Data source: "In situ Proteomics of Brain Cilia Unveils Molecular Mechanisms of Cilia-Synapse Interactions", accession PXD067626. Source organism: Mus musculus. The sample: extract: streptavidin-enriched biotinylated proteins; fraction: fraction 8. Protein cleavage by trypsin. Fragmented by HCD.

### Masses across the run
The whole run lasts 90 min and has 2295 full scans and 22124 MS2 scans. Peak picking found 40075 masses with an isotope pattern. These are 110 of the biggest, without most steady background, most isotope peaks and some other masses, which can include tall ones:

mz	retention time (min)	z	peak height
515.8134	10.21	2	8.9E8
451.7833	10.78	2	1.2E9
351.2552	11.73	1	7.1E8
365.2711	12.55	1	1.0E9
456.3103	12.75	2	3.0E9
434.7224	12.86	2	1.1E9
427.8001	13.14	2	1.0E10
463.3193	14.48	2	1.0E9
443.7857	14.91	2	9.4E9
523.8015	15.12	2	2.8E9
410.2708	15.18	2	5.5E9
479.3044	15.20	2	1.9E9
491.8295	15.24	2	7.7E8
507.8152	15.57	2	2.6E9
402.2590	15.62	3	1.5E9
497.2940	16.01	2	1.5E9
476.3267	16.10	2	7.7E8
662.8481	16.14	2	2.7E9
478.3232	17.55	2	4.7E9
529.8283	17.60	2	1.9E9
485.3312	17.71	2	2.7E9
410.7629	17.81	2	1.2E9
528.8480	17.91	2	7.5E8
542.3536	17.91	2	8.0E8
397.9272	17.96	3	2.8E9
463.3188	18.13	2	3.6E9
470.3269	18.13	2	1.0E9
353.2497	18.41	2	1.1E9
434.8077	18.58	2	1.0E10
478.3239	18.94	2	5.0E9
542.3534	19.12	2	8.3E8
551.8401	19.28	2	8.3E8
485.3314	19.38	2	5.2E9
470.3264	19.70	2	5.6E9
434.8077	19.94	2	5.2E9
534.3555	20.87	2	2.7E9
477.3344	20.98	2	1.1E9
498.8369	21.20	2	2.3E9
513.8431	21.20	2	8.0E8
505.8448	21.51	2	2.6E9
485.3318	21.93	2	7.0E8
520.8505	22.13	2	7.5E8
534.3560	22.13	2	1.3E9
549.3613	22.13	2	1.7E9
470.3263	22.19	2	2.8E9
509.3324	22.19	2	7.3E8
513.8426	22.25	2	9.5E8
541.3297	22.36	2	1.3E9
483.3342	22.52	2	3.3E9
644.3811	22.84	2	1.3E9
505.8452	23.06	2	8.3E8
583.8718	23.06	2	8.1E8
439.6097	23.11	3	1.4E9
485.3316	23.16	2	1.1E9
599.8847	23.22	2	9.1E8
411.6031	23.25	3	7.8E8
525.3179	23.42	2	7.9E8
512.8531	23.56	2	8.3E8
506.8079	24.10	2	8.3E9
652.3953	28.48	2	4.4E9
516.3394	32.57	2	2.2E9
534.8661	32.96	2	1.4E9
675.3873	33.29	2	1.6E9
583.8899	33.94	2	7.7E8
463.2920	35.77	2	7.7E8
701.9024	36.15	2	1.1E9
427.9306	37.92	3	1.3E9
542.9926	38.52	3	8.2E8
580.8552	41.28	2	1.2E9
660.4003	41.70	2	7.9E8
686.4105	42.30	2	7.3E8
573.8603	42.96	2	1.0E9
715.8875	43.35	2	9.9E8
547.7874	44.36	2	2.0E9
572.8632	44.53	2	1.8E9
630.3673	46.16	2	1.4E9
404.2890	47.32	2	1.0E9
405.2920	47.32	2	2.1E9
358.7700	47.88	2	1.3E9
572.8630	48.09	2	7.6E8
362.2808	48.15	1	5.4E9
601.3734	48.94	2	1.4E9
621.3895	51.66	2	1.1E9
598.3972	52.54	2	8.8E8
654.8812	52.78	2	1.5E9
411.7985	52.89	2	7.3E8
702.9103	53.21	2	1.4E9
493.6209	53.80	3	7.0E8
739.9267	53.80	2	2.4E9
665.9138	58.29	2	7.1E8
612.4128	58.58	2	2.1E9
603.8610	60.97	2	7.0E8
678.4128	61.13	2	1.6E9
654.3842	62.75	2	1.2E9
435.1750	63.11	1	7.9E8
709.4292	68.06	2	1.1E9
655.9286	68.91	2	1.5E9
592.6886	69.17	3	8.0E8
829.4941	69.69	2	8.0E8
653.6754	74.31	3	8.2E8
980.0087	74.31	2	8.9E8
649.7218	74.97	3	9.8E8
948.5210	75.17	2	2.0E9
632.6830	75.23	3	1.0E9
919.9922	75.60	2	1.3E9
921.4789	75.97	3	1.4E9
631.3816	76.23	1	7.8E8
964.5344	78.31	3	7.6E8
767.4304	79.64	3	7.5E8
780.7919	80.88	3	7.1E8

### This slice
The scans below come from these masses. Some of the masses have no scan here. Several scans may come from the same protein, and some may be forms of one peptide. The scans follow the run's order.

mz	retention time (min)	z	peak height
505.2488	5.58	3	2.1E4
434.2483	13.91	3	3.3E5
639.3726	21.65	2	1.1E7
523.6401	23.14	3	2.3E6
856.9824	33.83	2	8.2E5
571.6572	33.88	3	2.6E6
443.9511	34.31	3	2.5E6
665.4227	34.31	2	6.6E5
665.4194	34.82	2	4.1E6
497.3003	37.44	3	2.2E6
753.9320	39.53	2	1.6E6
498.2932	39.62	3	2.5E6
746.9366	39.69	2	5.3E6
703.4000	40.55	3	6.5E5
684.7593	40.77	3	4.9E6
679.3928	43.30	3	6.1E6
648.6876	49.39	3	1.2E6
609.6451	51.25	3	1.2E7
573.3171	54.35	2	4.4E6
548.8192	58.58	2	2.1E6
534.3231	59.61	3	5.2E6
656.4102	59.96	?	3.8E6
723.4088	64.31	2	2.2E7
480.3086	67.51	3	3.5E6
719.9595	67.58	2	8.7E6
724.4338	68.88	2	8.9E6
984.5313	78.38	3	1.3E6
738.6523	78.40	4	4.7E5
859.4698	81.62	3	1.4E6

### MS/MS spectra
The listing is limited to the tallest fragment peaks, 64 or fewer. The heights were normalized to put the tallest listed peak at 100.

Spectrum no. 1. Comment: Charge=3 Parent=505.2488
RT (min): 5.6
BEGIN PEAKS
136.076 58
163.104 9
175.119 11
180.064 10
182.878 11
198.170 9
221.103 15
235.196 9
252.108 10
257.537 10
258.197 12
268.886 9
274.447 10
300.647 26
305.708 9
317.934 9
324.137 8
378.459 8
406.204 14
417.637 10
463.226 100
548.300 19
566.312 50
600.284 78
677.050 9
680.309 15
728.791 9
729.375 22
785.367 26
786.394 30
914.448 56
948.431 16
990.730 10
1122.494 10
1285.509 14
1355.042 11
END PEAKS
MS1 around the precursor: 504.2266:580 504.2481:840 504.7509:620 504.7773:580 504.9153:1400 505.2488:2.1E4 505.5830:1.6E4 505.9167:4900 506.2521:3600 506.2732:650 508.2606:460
Possible sequences:
* [TMTpro]-SSSYGQHGSGSR [0.99]
Marked peaks: 136.076 (immonium Y), 175.119 (y1), 300.647 (y6(2+)), 406.204 (y4), 463.226 (y5), 548.300 (b3-H2O), 566.312 (b3), 600.284 (y6), 729.375 (b4), 785.367 (y8), 786.394 (b5), 914.448 (b6), 948.431 (y9), 1122.494 (y11)

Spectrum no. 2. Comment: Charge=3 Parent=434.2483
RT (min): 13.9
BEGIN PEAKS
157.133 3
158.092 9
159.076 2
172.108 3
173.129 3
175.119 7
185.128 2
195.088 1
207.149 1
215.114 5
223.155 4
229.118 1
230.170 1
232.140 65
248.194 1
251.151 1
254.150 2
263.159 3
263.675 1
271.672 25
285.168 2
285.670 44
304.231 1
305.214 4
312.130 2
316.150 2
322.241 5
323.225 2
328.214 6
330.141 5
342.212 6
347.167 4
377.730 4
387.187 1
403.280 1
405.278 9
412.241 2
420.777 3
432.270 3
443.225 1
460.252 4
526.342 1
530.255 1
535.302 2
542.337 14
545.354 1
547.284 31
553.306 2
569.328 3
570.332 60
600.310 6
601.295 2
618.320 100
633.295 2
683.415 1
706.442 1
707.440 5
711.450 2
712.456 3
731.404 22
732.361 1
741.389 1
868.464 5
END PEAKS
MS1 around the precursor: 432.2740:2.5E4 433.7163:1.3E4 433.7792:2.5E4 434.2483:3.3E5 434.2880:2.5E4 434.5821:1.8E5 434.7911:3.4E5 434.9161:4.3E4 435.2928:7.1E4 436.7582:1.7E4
Possible sequences:
* [TMTpro]-QHIASIDGR [0.99]
Marked peaks: 157.133 (int(IA-CO)), 158.092 (y1-NH3), 159.076 (int(AS)), 175.119 (y1), 185.128 (int(IA)), 215.114 (y2-NH3), 223.155 (int(HI-CO)), 229.118 (int(ID)), 232.140 (y2), 251.151 (int(HI)), 285.670 (b2(2+)), 305.214 (intact tag), 316.150 (int(SID)), 330.141 (y3-NH3), 342.212 (b3(2+)), 347.167 (y3), 377.730 (b4(2+)), 387.187 (int(ASID)), 405.278 (a1), 412.241 (b5-H2O(2+)), 443.225 (y4-NH3), 460.252 (y4), 530.255 (y5-NH3), 535.302 (b7(2+)), 542.337 (a2), 547.284 (y5), 553.306 (b2-NH3), 570.332 (b2), 600.310 (y6-H2O), 601.295 (y6-NH3), 618.320 (y6), 683.415 (b3), 731.404 (y7), 868.464 (y8)

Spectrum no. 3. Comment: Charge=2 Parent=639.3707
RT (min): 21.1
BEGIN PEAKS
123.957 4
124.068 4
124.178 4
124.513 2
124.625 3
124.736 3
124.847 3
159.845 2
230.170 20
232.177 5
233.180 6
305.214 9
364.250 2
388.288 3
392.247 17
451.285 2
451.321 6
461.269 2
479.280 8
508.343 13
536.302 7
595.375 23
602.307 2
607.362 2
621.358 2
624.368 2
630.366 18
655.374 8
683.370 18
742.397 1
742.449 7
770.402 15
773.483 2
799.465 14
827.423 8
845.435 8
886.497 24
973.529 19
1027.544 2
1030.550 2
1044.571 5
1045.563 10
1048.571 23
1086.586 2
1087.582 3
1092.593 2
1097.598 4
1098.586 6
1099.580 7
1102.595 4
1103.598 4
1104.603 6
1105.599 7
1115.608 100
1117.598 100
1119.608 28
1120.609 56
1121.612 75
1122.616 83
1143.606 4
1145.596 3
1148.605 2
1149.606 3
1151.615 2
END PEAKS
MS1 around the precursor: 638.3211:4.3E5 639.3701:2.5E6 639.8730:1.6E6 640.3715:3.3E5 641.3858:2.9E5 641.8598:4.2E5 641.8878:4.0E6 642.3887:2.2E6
Possible sequences:
* [TMTpro]-SSGFSGK[TMTpro] [0.99]
Marked peaks: 305.214 (intact tag), 364.250 (a1), 392.247 (b1), 451.285 (a2), 451.321 (y1), 461.269 (b2-H2O), 479.280 (b2), 508.343 (y2), 536.302 (b3), 595.375 (y3), 630.366 (p-H2O(2+)), 655.374 (a4), 683.370 (b4), 742.449 (y4), 770.402 (b5), 799.465 (y5), 827.423 (b6), 886.497 (y6)

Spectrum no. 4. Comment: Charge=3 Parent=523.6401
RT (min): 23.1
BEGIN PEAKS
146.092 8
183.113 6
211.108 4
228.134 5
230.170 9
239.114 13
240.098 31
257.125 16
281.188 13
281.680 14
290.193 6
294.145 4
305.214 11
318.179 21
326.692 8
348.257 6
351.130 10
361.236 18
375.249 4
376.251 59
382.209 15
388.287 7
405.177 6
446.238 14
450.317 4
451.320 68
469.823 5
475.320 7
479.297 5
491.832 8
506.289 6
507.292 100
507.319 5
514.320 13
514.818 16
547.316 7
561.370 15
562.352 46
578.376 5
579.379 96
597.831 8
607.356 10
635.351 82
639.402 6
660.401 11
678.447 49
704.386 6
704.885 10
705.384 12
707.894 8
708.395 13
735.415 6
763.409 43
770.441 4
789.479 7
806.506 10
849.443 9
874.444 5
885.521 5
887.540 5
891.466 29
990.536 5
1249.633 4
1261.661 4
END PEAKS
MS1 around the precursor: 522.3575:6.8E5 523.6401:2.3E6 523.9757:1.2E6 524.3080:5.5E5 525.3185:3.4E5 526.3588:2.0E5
Possible sequences:
* [TMTpro]-AMQQQVQK[TMTpro] [0.99]
Marked peaks: 228.134 (int(QV)), 257.125 (int(QQ)), 281.680 (y2-NH3(2+)), 290.193 (y2(2+)), 305.214 (intact tag), 348.257 (a1), 376.251 (b1), 451.320 (y1), 479.297 (a2), 507.292 (b2), 561.370 (y2-H2O), 562.352 (y2-NH3), 579.379 (y2), 607.356 (a3), 635.351 (b3), 678.447 (y3), 735.415 (a4), 763.409 (b4), 789.479 (y4-NH3), 806.506 (y4), 874.444 (b5-NH3), 891.466 (b5), 990.536 (b6)

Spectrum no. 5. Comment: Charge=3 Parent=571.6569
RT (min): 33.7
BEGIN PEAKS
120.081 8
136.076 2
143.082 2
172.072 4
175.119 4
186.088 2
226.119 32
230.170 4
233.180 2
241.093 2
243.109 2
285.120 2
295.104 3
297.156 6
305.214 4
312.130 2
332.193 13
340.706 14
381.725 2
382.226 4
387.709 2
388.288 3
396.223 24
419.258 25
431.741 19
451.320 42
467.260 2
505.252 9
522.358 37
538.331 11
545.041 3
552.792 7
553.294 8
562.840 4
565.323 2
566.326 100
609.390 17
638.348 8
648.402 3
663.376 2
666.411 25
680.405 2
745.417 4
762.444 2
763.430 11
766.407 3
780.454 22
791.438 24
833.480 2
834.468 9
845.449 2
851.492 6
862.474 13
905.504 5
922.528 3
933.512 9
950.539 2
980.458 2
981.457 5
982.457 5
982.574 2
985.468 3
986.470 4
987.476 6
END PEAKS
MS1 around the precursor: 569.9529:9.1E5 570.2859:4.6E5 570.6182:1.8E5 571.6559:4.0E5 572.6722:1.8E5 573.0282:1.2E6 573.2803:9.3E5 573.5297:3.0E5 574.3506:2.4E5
Possible sequences:
* [TMTpro]-NFPQAANGSAK[TMTpro] [0.99]
Marked peaks: 120.081 (immonium F), 143.082 (int(AA)), 172.072 (int(NG)), 186.088 (int(AN)), 226.119 (int(PQ)), 243.109 (int(ANG)), 297.156 (int(PQA)), 305.214 (intact tag), 381.725 (y5-H2O(2+)), 419.258 (b1), 451.320 (y1), 522.358 (y2), 538.331 (a2), 565.323 (y9-H2O(2+)), 566.326 (b2), 609.390 (y3), 648.402 (y4-H2O), 663.376 (b3), 666.411 (y4), 762.444 (y5-H2O), 763.430 (y5-NH3), 780.454 (y5), 791.438 (b4), 833.480 (y6-H2O), 834.468 (y6-NH3), 845.449 (b5-NH3), 851.492 (y6), 862.474 (b5), 905.504 (y7-NH3), 922.528 (y7), 933.512 (b6)

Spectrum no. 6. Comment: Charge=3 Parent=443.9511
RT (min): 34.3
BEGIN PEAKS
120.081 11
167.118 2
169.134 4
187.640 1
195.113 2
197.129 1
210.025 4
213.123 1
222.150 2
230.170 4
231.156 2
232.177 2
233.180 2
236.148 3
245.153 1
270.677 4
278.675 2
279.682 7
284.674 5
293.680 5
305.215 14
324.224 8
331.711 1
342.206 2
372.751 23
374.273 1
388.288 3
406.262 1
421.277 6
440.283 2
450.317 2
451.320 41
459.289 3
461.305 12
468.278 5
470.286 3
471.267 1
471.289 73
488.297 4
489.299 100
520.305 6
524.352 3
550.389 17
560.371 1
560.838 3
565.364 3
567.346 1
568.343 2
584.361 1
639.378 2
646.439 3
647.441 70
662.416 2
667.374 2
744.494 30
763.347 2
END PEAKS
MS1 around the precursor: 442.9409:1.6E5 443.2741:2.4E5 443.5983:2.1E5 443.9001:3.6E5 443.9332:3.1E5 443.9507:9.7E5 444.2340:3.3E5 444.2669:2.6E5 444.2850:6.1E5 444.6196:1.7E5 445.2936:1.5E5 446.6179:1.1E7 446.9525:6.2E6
Possible sequences:
* [TMTpro]-PSPPPVK[TMTpro] [0.99]
Marked peaks: 167.118 (int(PP-CO)), 169.134 (int(PV-CO)), 195.113 (int(PP)), 197.129 (int(PV)), 305.215 (intact tag), 324.224 (y3(2+)), 372.751 (y4(2+)), 374.273 (a1), 421.277 (y5(2+)), 451.320 (y1), 461.305 (a2), 471.289 (b2-H2O), 489.299 (b2), 550.389 (y2), 568.343 (b3-H2O), 647.441 (y3), 744.494 (y4)

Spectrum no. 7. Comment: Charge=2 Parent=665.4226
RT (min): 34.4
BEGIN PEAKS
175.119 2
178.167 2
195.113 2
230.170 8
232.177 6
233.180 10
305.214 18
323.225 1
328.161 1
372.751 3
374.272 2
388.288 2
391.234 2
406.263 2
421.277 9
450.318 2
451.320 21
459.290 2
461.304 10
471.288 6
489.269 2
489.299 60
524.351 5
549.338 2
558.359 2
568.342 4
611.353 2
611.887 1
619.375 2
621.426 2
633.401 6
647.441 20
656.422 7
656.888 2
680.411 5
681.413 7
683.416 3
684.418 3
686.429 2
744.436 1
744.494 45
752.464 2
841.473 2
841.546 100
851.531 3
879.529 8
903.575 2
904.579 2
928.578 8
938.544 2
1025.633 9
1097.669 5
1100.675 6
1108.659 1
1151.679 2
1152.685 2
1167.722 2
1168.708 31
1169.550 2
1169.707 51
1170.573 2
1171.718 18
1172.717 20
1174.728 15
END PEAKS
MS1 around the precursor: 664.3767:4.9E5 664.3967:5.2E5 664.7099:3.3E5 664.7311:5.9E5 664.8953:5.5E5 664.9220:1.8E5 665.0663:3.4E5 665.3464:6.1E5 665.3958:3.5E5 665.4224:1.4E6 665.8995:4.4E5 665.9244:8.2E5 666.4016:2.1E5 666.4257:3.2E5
The same neutral mass as scan 6, in a different charge state and at about the same time. Recurring here: scan 6's b2, y1, y3, y4, y4(2+) and y5(2+).
Possible sequences:
* [TMTpro]-PSPPPVK[TMTpro] [0.98]
Marked peaks: 195.113 (int(PP)), 305.214 (intact tag), 372.751 (y4(2+)), 374.272 (a1), 391.234 (int(PPPV)), 421.277 (y5(2+)), 451.320 (y1), 461.304 (a2), 471.288 (b2-H2O), 489.299 (b2), 558.359 (a3), 568.342 (b3-H2O), 647.441 (y3), 656.422 (p-H2O(2+)), 744.494 (y4), 841.546 (y5), 851.531 (a6), 879.529 (b6), 928.578 (y6)

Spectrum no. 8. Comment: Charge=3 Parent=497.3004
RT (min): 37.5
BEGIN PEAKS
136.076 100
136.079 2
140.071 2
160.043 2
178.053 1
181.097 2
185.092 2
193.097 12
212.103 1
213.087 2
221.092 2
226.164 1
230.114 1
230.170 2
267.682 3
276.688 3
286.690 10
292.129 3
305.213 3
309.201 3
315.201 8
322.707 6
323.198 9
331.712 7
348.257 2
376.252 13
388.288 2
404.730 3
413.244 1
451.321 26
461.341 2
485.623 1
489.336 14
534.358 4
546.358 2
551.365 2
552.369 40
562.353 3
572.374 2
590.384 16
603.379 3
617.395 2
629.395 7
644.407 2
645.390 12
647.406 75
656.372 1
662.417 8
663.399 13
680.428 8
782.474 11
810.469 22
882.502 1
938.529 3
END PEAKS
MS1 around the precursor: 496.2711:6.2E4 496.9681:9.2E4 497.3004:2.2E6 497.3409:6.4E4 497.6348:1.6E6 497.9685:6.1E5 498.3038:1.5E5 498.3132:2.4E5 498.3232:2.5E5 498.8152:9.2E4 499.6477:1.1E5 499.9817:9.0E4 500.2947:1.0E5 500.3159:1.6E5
Possible sequences:
* [TMTpro]-ALTGYQTK[TMTpro] [0.99]
Marked peaks: 136.076 (immonium Y), 193.097 (int(GY-CO)), 212.103 (int(QT-H2O)), 221.092 (int(GY)), 226.164 (y1(2+)), 230.114 (int(QT)), 267.682 (y2-H2O(2+)), 276.688 (y2(2+)), 292.129 (int(YQ)), 305.213 (intact tag), 331.712 (y3-H2O(2+)), 348.257 (a1), 376.252 (b1), 413.244 (y4-H2O(2+)), 451.321 (y1), 461.341 (a2), 489.336 (b2), 534.358 (y2-H2O), 552.369 (y2), 572.374 (b3-H2O), 590.384 (b3), 629.395 (b4-H2O), 647.406 (b4), 662.417 (y3-H2O), 663.399 (y3-NH3), 680.428 (y3), 782.474 (a5), 810.469 (b5), 882.502 (y5-H2O), 938.529 (b6)

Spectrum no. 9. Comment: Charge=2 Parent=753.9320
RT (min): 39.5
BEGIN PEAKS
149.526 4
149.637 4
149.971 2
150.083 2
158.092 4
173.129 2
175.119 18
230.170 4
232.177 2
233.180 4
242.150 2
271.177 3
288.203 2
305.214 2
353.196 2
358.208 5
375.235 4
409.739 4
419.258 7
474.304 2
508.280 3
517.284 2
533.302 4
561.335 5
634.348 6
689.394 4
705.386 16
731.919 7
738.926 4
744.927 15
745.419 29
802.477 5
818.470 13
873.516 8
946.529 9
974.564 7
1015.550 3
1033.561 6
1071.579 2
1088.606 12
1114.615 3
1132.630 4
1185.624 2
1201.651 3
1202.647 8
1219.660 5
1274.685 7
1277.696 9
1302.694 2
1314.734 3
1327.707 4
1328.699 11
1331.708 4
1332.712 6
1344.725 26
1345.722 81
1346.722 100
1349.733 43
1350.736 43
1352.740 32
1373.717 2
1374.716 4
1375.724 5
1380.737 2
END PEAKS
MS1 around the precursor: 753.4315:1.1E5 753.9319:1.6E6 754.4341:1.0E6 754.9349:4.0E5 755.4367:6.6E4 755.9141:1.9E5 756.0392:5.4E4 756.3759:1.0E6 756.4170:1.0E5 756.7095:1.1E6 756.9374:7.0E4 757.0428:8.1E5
Possible sequences:
* [TMTpro]-NNTALQSVSLR [0.99]
Marked peaks: 158.092 (y1-NH3), 175.119 (y1), 271.177 (y2-NH3), 288.203 (y2), 305.214 (intact tag), 358.208 (y3-NH3), 375.235 (y3), 419.258 (b1), 474.304 (y4), 533.302 (b2), 561.335 (y5), 634.348 (b3), 689.394 (y6), 705.386 (b4), 744.927 (p-H2O(2+)), 745.419 (p-NH3(2+)), 802.477 (y7), 818.470 (b5), 873.516 (y8), 946.529 (b6), 974.564 (y9), 1015.550 (b7-H2O), 1033.561 (b7), 1071.579 (y10-NH3), 1088.606 (y10), 1114.615 (b8-H2O), 1132.630 (b8), 1201.651 (b9-H2O), 1219.660 (b9), 1314.734 (b10-H2O)

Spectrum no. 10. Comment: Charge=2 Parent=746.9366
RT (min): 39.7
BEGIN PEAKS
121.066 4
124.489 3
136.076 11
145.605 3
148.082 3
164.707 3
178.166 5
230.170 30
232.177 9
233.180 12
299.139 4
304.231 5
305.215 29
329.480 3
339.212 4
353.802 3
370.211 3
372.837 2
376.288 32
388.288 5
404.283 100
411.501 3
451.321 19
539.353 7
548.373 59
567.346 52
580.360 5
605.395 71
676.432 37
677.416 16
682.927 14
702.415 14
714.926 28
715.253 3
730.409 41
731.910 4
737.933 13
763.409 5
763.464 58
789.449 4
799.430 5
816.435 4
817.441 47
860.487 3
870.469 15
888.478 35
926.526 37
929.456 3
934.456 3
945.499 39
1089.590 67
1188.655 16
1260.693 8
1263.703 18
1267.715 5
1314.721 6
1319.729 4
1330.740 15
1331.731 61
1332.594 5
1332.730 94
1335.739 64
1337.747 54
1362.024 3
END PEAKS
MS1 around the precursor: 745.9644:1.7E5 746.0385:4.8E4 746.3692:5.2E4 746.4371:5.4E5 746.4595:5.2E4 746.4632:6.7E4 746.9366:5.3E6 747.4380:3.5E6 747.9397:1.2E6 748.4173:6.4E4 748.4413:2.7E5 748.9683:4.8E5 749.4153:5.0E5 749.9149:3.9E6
Possible sequences:
* [TMTpro]-VYYSAGPK[TMTpro] [0.99]
Marked peaks: 136.076 (immonium Y), 305.215 (intact tag), 376.288 (a1), 404.283 (b1), 451.321 (y1), 539.353 (a2), 548.373 (y2), 567.346 (b2), 605.395 (y3), 676.432 (y4), 702.415 (a3), 730.409 (b3), 737.933 (p-H2O(2+)), 763.464 (y5), 789.449 (a4), 799.430 (b4-H2O), 817.441 (b4), 860.487 (a5), 870.469 (b5-H2O), 888.478 (b5), 926.526 (y6), 945.499 (b6), 1089.590 (y7)

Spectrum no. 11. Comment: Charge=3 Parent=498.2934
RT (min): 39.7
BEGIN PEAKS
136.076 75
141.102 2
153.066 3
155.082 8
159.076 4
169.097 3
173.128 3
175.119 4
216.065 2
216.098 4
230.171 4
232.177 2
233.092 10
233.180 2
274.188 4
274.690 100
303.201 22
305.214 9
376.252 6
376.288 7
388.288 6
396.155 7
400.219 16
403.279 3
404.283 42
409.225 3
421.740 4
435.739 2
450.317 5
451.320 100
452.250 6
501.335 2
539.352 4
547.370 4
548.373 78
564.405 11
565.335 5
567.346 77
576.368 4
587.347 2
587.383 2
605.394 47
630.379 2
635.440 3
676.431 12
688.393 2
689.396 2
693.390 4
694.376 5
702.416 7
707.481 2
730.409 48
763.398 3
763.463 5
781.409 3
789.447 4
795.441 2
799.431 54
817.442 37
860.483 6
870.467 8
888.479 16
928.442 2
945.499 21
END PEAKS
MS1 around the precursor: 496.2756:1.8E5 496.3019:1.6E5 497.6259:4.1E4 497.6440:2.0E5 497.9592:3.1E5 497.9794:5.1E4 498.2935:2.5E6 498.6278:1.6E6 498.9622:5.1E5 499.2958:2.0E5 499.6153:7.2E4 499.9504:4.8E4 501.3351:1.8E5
Same neutral mass as scan 10, at another charge and at about the same time. Recurring here: that scan's b4, b5, b6, y1, y2, y3, y4 and y5.
Possible sequences:
* [TMTpro]-VYYSAGPK[TMTpro] [0.99]
Marked peaks: 136.076 (immonium Y), 155.082 (int(GP)), 159.076 (int(SA)), 216.098 (int(SAG)), 274.690 (y2(2+)), 303.201 (y3(2+)), 305.214 (intact tag), 376.288 (a1), 404.283 (b1), 451.320 (y1), 539.352 (a2), 548.373 (y2), 567.346 (b2), 587.383 (y3-H2O), 605.394 (y3), 676.431 (y4), 702.416 (a3), 730.409 (b3), 763.463 (y5), 789.447 (a4), 799.431 (b4-H2O), 817.442 (b4), 860.483 (a5), 870.467 (b5-H2O), 888.479 (b5), 945.499 (b6)

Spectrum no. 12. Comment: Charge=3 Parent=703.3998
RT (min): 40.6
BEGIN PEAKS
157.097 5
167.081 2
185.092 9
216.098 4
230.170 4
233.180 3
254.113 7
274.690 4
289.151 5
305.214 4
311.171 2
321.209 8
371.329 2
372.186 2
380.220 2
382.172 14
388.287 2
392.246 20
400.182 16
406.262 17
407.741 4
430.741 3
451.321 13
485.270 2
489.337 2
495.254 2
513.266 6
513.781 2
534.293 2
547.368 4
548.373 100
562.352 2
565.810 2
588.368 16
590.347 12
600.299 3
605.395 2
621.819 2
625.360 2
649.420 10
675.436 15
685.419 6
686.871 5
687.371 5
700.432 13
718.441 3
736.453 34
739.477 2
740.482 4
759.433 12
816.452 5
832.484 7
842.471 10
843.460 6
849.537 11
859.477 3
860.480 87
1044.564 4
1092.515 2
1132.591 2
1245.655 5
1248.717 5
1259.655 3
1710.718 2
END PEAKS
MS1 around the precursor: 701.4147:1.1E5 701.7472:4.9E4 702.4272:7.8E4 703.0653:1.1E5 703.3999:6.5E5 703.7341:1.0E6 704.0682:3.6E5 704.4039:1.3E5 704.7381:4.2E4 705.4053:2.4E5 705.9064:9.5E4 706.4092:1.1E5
Possible sequences:
* [TMTpro]-SPVNGTPSSQLSTPK[TMTpro] [0.99]
Marked peaks: 157.097 (int(PS-CO)), 167.081 (int(PS-H2O)), 185.092 (int(PS)), 216.098 (int(SQ)), 274.690 (y2(2+)), 305.214 (intact tag), 311.171 (int(PVN)), 372.186 (int(VNGT)), 392.246 (b1), 400.182 (int(PSSQ)), 451.321 (y1), 513.266 (int(PSSQL)), 548.373 (y2), 588.368 (b3), 600.299 (int(PSSQLS)), 649.420 (y3), 718.441 (y4-H2O), 736.453 (y4), 759.433 (b5), 832.484 (a6), 842.471 (b6-H2O), 843.460 (b6-NH3), 849.537 (y5), 860.480 (b6), 1044.564 (b8), 1248.717 (y9), 1259.655 (b10)

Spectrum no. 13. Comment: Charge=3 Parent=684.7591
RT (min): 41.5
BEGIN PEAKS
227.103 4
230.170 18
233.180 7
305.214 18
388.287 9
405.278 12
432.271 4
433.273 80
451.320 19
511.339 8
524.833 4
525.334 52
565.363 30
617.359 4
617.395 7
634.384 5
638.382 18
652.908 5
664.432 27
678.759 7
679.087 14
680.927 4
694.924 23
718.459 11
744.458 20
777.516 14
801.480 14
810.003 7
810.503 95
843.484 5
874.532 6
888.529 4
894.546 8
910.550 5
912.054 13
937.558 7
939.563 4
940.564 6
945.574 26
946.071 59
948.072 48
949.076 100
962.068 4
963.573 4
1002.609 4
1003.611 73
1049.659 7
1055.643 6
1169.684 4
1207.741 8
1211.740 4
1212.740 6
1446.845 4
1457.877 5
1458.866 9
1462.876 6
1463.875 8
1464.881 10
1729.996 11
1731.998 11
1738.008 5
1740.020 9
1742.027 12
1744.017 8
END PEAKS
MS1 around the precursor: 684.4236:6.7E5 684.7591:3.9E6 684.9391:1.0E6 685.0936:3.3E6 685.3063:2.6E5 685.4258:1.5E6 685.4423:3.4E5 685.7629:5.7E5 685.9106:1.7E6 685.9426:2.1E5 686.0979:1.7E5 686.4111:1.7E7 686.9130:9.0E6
Possible sequences:
* [TMTpro]-QPSK[TMTpro]PEIVNK[TMTpro] [0.99]
Marked peaks: 227.103 (int(PE)), 305.214 (intact tag), 405.278 (a1), 433.273 (b1), 451.320 (y1), 525.334 (b4(2+)), 565.363 (y2), 617.359 (b3), 617.395 (int(PSK[TMTpro])), 638.382 (b6(2+)), 664.432 (y3), 678.759 (p-H2O(3+)), 679.087 (p-NH3(3+)), 694.924 (b7(2+)), 718.459 (y7(2+)), 744.458 (b8(2+)), 777.516 (y4), 801.480 (b9(2+)), 810.503 (y9(2+)), 1003.611 (y6), 1049.659 (b4)

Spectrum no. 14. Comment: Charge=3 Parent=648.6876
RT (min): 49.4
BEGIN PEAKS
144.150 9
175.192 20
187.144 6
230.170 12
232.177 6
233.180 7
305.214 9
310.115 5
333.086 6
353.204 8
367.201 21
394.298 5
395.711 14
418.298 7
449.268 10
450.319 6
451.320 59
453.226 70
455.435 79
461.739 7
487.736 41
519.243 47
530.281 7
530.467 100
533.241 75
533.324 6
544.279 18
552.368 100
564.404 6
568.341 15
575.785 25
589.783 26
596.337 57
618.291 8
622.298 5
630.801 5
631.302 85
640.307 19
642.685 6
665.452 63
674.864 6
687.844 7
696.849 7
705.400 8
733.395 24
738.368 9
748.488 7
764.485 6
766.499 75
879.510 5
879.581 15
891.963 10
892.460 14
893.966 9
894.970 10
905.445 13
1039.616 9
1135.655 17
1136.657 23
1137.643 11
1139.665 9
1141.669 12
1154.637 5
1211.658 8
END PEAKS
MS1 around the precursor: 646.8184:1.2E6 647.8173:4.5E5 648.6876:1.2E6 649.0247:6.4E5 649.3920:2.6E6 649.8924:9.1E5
Possible sequences:
* [TMTpro]-SGFHGDC[Carbamidomethyl]LTLTK[TMTpro] [0.99]
Marked peaks: 305.214 (intact tag), 310.115 (int(HGD)), 333.086 (int(GDC[Carbamidomethyl])), 367.201 (b4(2+)), 395.711 (b5(2+)), 449.268 (b2), 451.320 (y1), 453.226 (b6(2+)), 533.241 (b7(2+)), 552.368 (y2), 568.341 (a3), 589.783 (b8(2+)), 596.337 (b3), 631.302 (b9-H2O(2+)), 640.307 (b9(2+)), 642.685 (p-H2O(3+)), 665.452 (y3), 674.864 (y9(2+)), 687.844 (b10-H2O(2+)), 696.849 (b10(2+)), 705.400 (a4), 733.395 (b4), 738.368 (b11-H2O(2+)), 748.488 (y4-H2O), 766.499 (y4), 879.581 (y5), 905.445 (b6), 1039.616 (y6), 1154.637 (y7), 1211.658 (y8)

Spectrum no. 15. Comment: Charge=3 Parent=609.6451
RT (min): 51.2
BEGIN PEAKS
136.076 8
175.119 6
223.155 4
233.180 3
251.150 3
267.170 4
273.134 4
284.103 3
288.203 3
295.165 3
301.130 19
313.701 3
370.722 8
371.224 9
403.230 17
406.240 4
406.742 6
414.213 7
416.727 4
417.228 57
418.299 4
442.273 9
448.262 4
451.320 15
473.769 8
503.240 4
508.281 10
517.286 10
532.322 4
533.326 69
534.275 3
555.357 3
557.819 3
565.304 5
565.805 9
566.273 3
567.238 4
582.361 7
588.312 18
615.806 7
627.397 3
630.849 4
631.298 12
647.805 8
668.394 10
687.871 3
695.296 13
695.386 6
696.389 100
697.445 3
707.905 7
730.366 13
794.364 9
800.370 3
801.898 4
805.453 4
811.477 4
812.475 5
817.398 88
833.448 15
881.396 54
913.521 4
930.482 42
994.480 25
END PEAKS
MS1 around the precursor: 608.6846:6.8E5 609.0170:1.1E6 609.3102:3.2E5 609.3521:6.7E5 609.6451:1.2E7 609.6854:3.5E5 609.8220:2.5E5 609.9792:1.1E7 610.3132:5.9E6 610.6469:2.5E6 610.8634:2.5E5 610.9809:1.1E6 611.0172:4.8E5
Possible sequences:
* [TMTpro]-LDYHISVQNM[Oxidation]MR [0.55]
* [TMTpro]-LDYHISVQNMM[Oxidation]R [0.45]
The peaks do not settle the modification site.
Marked peaks (best match): 136.076 (immonium Y), 175.119 (y1), 223.155 (int(HI-CO)), 251.150 (int(HI)), 273.134 (int(YH-CO)), 301.130 (int(YH)), 414.213 (int(YHI)), 417.228 (b4(2+)), 418.299 (b1), 473.769 (b5(2+)), 503.240 (y4-CH4SO), 508.281 (b6-H2O(2+)), 517.286 (b6(2+)), 533.326 (b2), 534.275 (y9-CH4SO(2+)), 557.819 (b7-H2O(2+)), 566.273 (y9(2+)), 567.238 (y4), 588.312 (p-CH4SO(3+)), 615.806 (y10-CH4SO(2+)), 630.849 (b8(2+)), 631.298 (y5-CH4SO), 647.805 (y10(2+)), 668.394 (a3), 687.871 (b9(2+)), 695.296 (y5), 696.389 (b3), 730.366 (y6-CH4SO), 794.364 (y6), 805.453 (a4), 817.398 (y7-CH4SO), 833.448 (b4), 881.396 (y7), 930.482 (y8-CH4SO), 994.480 (y8)

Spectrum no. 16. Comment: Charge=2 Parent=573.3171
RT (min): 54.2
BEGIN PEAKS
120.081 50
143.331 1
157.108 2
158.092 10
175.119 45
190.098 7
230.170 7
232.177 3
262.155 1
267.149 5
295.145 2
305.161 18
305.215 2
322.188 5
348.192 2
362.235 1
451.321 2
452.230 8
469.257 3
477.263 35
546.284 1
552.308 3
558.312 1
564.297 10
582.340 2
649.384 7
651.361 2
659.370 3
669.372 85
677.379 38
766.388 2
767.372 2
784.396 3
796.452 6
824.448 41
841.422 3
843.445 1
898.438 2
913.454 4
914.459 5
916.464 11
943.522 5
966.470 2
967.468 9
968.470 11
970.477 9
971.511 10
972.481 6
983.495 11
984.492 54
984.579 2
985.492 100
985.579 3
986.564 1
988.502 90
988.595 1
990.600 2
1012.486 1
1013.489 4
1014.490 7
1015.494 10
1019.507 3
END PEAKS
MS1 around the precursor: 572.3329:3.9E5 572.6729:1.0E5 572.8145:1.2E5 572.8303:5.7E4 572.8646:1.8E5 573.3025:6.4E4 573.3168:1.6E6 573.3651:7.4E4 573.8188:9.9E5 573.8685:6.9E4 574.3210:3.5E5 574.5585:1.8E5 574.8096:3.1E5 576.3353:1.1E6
Possible sequences:
* [TMTpro]-GN[Deamidated]SLFFR [0.99]
Marked peaks: 120.081 (immonium F), 157.108 (y1-H2O), 158.092 (y1-NH3), 175.119 (y1), 267.149 (int(FF-CO)), 295.145 (int(FF)), 305.161 (y2-NH3), 305.215 (intact tag), 322.188 (y2), 348.192 (int(SLF)), 362.235 (b1), 452.230 (y3-NH3), 469.257 (y3), 477.263 (b2), 546.284 (b3-H2O), 564.297 (b3), 582.340 (y4), 649.384 (a4), 651.361 (y5-H2O), 659.370 (b4-H2O), 669.372 (y5), 677.379 (b4), 766.388 (y6-H2O), 767.372 (y6-NH3), 784.396 (y6), 796.452 (a5), 824.448 (b5), 943.522 (a6), 971.511 (b6)

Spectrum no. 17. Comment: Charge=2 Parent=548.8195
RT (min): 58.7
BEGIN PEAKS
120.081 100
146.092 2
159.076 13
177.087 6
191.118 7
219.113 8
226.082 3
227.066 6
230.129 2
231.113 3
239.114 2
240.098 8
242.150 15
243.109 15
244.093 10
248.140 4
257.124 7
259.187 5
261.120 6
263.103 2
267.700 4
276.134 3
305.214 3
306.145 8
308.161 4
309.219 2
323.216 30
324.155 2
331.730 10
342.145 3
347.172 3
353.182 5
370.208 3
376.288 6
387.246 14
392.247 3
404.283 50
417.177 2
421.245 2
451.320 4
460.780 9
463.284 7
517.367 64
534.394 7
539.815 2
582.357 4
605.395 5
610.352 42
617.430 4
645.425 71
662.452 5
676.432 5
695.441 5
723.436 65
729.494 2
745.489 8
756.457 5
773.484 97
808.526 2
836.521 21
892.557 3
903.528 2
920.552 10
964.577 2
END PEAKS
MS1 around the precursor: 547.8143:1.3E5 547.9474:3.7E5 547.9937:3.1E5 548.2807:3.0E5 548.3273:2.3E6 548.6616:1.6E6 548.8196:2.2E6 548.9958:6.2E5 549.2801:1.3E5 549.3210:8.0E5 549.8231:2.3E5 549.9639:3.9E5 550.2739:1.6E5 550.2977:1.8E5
Possible sequences:
* [TMTpro]-SAFLLQN [0.95]
Marked peaks: 120.081 (immonium F), 243.109 (y2-H2O), 244.093 (y2-NH3), 261.120 (y2), 305.214 (intact tag), 392.247 (b1), 463.284 (b2), 539.815 (p-H2O(2+)), 582.357 (a3), 610.352 (b3), 695.441 (a4), 723.436 (b4), 808.526 (a5), 836.521 (b5), 964.577 (b6)

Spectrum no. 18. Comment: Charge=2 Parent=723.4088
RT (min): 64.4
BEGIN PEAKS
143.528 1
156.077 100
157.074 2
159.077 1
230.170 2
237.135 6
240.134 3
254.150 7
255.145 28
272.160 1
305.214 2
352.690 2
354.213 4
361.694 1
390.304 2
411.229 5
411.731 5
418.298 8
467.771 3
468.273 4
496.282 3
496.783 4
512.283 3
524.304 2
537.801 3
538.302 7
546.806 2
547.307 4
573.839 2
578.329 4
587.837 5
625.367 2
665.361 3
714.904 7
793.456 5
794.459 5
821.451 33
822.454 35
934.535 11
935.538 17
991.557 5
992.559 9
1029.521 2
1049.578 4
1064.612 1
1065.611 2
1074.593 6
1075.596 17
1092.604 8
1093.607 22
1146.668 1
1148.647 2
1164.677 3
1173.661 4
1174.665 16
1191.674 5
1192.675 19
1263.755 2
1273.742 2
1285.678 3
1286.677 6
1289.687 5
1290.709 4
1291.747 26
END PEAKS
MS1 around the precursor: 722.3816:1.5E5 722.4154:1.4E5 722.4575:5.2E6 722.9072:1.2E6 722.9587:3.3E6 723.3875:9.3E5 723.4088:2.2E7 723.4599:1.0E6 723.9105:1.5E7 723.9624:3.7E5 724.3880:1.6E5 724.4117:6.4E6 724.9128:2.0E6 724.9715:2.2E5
Possible sequences:
* [TMTpro]-LC[Carbamidomethyl]SGVLGTVVH [0.99]
Marked peaks: 156.077 (y1), 159.077 (int(GT)), 237.135 (y2-H2O), 254.150 (int(LGT-H2O)), 255.145 (y2), 272.160 (int(LGT)), 305.214 (intact tag), 354.213 (y3), 390.304 (a1), 418.298 (b1), 512.283 (y5), 578.329 (b2), 625.367 (y6), 665.361 (b3), 793.456 (a5), 821.451 (b5), 822.454 (b5 iso1), 934.535 (b6), 991.557 (b7), 1064.612 (a8), 1074.593 (b8-H2O), 1092.604 (b8), 1173.661 (b9-H2O), 1191.674 (b9)

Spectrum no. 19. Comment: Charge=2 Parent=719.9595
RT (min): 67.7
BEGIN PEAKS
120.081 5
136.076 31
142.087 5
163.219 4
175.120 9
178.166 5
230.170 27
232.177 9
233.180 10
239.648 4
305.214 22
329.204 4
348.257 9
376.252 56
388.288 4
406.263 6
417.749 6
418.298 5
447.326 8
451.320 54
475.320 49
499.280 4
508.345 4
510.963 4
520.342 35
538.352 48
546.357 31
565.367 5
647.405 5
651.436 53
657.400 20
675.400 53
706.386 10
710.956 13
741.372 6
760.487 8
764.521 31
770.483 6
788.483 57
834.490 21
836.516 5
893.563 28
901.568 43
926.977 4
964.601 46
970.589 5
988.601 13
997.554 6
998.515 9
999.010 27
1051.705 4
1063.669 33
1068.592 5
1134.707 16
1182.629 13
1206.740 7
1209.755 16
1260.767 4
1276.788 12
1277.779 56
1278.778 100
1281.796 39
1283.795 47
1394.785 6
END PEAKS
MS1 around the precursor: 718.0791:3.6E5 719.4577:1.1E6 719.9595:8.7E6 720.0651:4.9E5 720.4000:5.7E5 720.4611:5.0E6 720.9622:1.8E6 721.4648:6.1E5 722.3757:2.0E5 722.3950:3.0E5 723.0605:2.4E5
Possible sequences:
* [TMTpro]-AVAEILSK[TMTpro] [0.99]
Marked peaks: 305.214 (intact tag), 348.257 (a1), 376.252 (b1), 447.326 (a2), 451.320 (y1), 475.320 (b2), 520.342 (y2-H2O), 538.352 (y2), 546.357 (b3), 647.405 (a4), 651.436 (y3), 675.400 (b4), 710.956 (p-H2O(2+)), 760.487 (a5), 764.521 (y4), 788.483 (b5), 893.563 (y5), 901.568 (b6), 964.601 (y6), 970.589 (b7-H2O), 988.601 (b7), 1063.669 (y7)

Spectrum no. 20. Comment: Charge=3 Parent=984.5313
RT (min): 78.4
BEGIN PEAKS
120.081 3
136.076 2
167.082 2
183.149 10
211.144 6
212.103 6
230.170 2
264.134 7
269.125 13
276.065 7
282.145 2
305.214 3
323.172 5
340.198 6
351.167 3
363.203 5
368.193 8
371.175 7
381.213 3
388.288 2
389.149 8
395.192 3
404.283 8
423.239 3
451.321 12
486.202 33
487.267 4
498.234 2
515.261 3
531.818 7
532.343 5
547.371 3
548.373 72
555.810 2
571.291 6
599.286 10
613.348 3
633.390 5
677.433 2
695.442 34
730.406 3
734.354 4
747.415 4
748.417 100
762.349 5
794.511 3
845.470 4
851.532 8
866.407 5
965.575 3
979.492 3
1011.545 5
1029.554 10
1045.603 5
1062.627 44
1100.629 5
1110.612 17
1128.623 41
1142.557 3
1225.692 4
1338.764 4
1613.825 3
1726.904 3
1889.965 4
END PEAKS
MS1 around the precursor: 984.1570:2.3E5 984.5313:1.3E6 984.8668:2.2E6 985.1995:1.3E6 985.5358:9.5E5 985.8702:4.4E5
Possible sequences:
* [TMTpro]-VQTDPPSVPIC[Carbamidomethyl]DLYPNGVFPK[TMTpro] [0.99]
Marked peaks: 120.081 (immonium F), 136.076 (immonium Y), 183.149 (int(PI-CO)), 211.144 (int(PI)), 212.103 (int(PN)), 264.134 (int(PPS-H2O)), 269.125 (int(PNG)), 276.065 (int(C[Carbamidomethyl]D)), 282.145 (int(PPS)), 305.214 (intact tag), 368.193 (int(PNGV)), 371.175 (int(PIC[Carbamidomethyl])), 381.213 (int(PPSV)), 389.149 (int(IC[Carbamidomethyl]D)), 404.283 (b1), 451.321 (y1), 486.202 (int(PIC[Carbamidomethyl]D)), 515.261 (int(PNGVF)), 531.818 (y7(2+)), 532.343 (b2), 548.373 (y2), 599.286 (int(PIC[Carbamidomethyl]DL)), 613.348 (y8(2+)), 633.390 (b3), 677.433 (y3-H2O), 695.442 (y3), 730.406 (b4-H2O), 748.417 (b4), 762.349 (int(PIC[Carbamidomethyl]DLY)), 794.511 (y4), 845.470 (b5), 851.532 (y5), 965.575 (y6), 1011.545 (b7-H2O), 1029.554 (b7), 1045.603 (y7-NH3), 1062.627 (y7), 1100.629 (a8), 1110.612 (b8-H2O), 1128.623 (b8), 1338.764 (b10), 1613.825 (b12), 1726.904 (b13), 1889.965 (b14)

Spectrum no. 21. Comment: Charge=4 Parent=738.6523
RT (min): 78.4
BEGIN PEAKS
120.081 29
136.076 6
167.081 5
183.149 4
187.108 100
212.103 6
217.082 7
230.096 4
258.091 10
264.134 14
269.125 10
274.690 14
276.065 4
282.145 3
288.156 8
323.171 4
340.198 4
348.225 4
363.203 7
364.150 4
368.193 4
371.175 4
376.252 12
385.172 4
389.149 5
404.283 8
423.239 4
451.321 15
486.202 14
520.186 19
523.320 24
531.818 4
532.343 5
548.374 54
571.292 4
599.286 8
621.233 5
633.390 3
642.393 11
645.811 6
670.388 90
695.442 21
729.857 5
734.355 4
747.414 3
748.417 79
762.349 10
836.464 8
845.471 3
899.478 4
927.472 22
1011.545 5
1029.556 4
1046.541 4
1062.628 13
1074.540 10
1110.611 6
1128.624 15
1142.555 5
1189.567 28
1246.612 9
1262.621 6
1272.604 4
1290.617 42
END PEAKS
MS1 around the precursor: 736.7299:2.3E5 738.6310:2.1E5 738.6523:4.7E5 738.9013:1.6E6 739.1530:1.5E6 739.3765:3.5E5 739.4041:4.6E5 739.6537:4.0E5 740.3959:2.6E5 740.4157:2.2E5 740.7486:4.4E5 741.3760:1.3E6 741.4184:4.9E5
Same neutral mass as scan 20, in a different charge state and at about the same time. The peaks in common include scan 20's b5, b7, b8, y1, y2, y3, y7 and y7(2+).
Possible sequences:
* [TMTpro]-VQTDPPSVPIC[Carbamidomethyl]DLYPNGVFPK[TMTpro] [0.99]
Marked peaks: 120.081 (immonium F), 136.076 (immonium Y), 264.134 (int(PPS-H2O)), 269.125 (int(PNG)), 274.690 (y2(2+)), 282.145 (int(PPS)), 348.225 (y3(2+)), 368.193 (int(PNGV)), 371.175 (int(PIC[Carbamidomethyl])), 389.149 (int(IC[Carbamidomethyl]D)), 404.283 (b1), 451.321 (y1), 486.202 (int(PIC[Carbamidomethyl]D)), 531.818 (y7(2+)), 532.343 (b2), 548.374 (y2), 599.286 (int(PIC[Carbamidomethyl]DL)), 633.390 (b3), 695.442 (y3), 748.417 (b4), 762.349 (int(PIC[Carbamidomethyl]DLY)), 845.471 (b5), 1011.545 (b7-H2O), 1029.556 (b7), 1062.628 (y7), 1110.611 (b8-H2O), 1128.624 (b8)

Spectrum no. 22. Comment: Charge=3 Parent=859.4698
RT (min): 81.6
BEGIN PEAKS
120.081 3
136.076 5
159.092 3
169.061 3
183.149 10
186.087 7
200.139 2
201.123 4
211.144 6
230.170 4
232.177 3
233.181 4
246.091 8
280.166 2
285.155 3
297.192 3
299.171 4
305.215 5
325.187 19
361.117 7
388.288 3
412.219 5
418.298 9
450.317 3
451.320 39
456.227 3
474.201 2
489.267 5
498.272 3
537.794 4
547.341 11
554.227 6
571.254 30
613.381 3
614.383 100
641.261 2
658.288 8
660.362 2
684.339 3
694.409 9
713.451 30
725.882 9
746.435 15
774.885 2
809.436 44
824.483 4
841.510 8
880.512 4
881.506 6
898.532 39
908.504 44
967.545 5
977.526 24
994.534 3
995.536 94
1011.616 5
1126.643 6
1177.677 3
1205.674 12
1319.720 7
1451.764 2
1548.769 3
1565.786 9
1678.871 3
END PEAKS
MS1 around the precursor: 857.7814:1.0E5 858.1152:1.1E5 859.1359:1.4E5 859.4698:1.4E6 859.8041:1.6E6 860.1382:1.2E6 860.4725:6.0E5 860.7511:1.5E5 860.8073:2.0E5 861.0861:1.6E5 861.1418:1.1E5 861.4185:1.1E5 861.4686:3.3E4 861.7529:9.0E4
Possible sequences:
* [TMTpro]-LEFDVSPLNMDIGQVYK[TMTpro] [0.99]
Marked peaks: 120.081 (immonium F), 136.076 (immonium Y), 183.149 (int(PL-CO)), 186.087 (int(GQ)), 211.144 (int(PL)), 246.091 (int(NM)), 285.155 (int(GQV)), 299.171 (int(IGQ)), 305.215 (intact tag), 325.187 (int(PLN)), 361.117 (int(NMD)), 412.219 (int(SPLN)), 418.298 (b1), 451.320 (y1), 456.227 (int(PLNM)), 474.201 (int(LNMD)), 547.341 (b2), 571.254 (int(PLNMD)), 614.383 (y2), 684.339 (int(PLNMDI)), 694.409 (b3), 713.451 (y3), 809.436 (b4), 824.483 (y4-NH3), 841.510 (y4), 880.512 (a5), 881.506 (y5-NH3), 898.532 (y5), 908.504 (b5), 967.545 (a6), 977.526 (b6-H2O), 995.536 (b6), 1011.616 (y6), 1126.643 (y7), 1177.677 (a8), 1205.674 (b8), 1319.720 (b9), 1548.769 (b11-NH3), 1565.786 (b11), 1678.871 (b12)

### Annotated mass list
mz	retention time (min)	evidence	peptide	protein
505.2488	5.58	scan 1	[TMTpro]-SSSYGQHGSGSR	HRNR of Homo sapiens, a contaminant
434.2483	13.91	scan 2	[TMTpro]-QHIASIDGR	Mtch2
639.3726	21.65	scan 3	[TMTpro]-SSGFSGK[TMTpro]	Ddx46
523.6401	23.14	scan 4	[TMTpro]-AMQQQVQK[TMTpro]	Hspbp1
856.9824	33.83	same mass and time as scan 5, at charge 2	[TMTpro]-NFPQAANGSAK[TMTpro]	Lypla2
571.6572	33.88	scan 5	[TMTpro]-NFPQAANGSAK[TMTpro]	Lypla2
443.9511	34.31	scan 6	[TMTpro]-PSPPPVK[TMTpro]	Exoc8
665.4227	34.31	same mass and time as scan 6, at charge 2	[TMTpro]-PSPPPVK[TMTpro]	Exoc8
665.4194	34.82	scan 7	[TMTpro]-PSPPPVK[TMTpro]	Exoc8
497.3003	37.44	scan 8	[TMTpro]-ALTGYQTK[TMTpro]	Ddx46
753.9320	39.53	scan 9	[TMTpro]-NNTALQSVSLR	Arhgef2
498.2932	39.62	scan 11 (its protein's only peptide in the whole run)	[TMTpro]-VYYSAGPK[TMTpro]	Sco2 (rests on one peptide)
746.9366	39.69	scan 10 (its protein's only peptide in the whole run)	[TMTpro]-VYYSAGPK[TMTpro]	Sco2 (rests on one peptide)
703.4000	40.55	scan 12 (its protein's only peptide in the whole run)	[TMTpro]-SPVNGTPSSQLSTPK[TMTpro]	Dclk2 (or a close relative) (rests on one peptide)
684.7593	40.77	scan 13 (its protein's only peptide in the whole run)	[TMTpro]-QPSK[TMTpro]PEIVNK[TMTpro]	Alcam (rests on one peptide)
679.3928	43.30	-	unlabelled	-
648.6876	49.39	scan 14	[TMTpro]-SGFHGDC[Carbamidomethyl]LTLTK[TMTpro]	Psmb1
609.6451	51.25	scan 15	[TMTpro]-LDYHISVQNM[Oxidation]MR (site uncertain)	Atp5pb
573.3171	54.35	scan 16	[TMTpro]-GN[Deamidated]SLFFR	Mtch2
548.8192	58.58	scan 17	[TMTpro]-SAFLLQN	Hspbp1
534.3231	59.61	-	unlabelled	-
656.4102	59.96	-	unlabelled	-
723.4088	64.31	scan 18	[TMTpro]-LC[Carbamidomethyl]SGVLGTVVH	Mtch2
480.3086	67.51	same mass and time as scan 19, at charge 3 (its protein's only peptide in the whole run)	[TMTpro]-AVAEILSK[TMTpro]	Sh3gl3 (rests on one peptide)
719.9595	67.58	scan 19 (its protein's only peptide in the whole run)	[TMTpro]-AVAEILSK[TMTpro]	Sh3gl3 (rests on one peptide)
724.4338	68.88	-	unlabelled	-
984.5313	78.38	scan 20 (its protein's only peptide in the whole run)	[TMTpro]-VQTDPPSVPIC[Carbamidomethyl]DLYPNGVFPK[TMTpro]	Metap2 (rests on one peptide)
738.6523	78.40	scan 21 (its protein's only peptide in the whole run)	[TMTpro]-VQTDPPSVPIC[Carbamidomethyl]DLYPNGVFPK[TMTpro]	Metap2 (rests on one peptide)
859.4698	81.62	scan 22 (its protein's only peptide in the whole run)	[TMTpro]-LEFDVSPLNMDIGQVYK[TMTpro]	Aasdhppt (rests on one peptide)

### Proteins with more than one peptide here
- Scans 2, 16 and 18: 3 peptides of Mitochondrial carrier homolog 2 (Mtch2, Q791V5). These scans cover residues 59-67, 78-88 and 281-287 of its 303 residues.
- Scans 3 and 8: 2 peptides of Probable ATP-dependent RNA helicase DDX46 (Ddx46, Q569Z5). These scans cover residues 306-313 and 770-776 of its 1032 residues.
- Scans 4 and 17: 2 peptides of Hsp70-binding protein 1 (Hspbp1, Q99P31). These scans cover residues 236-243 and 248-254 of its 357 residues.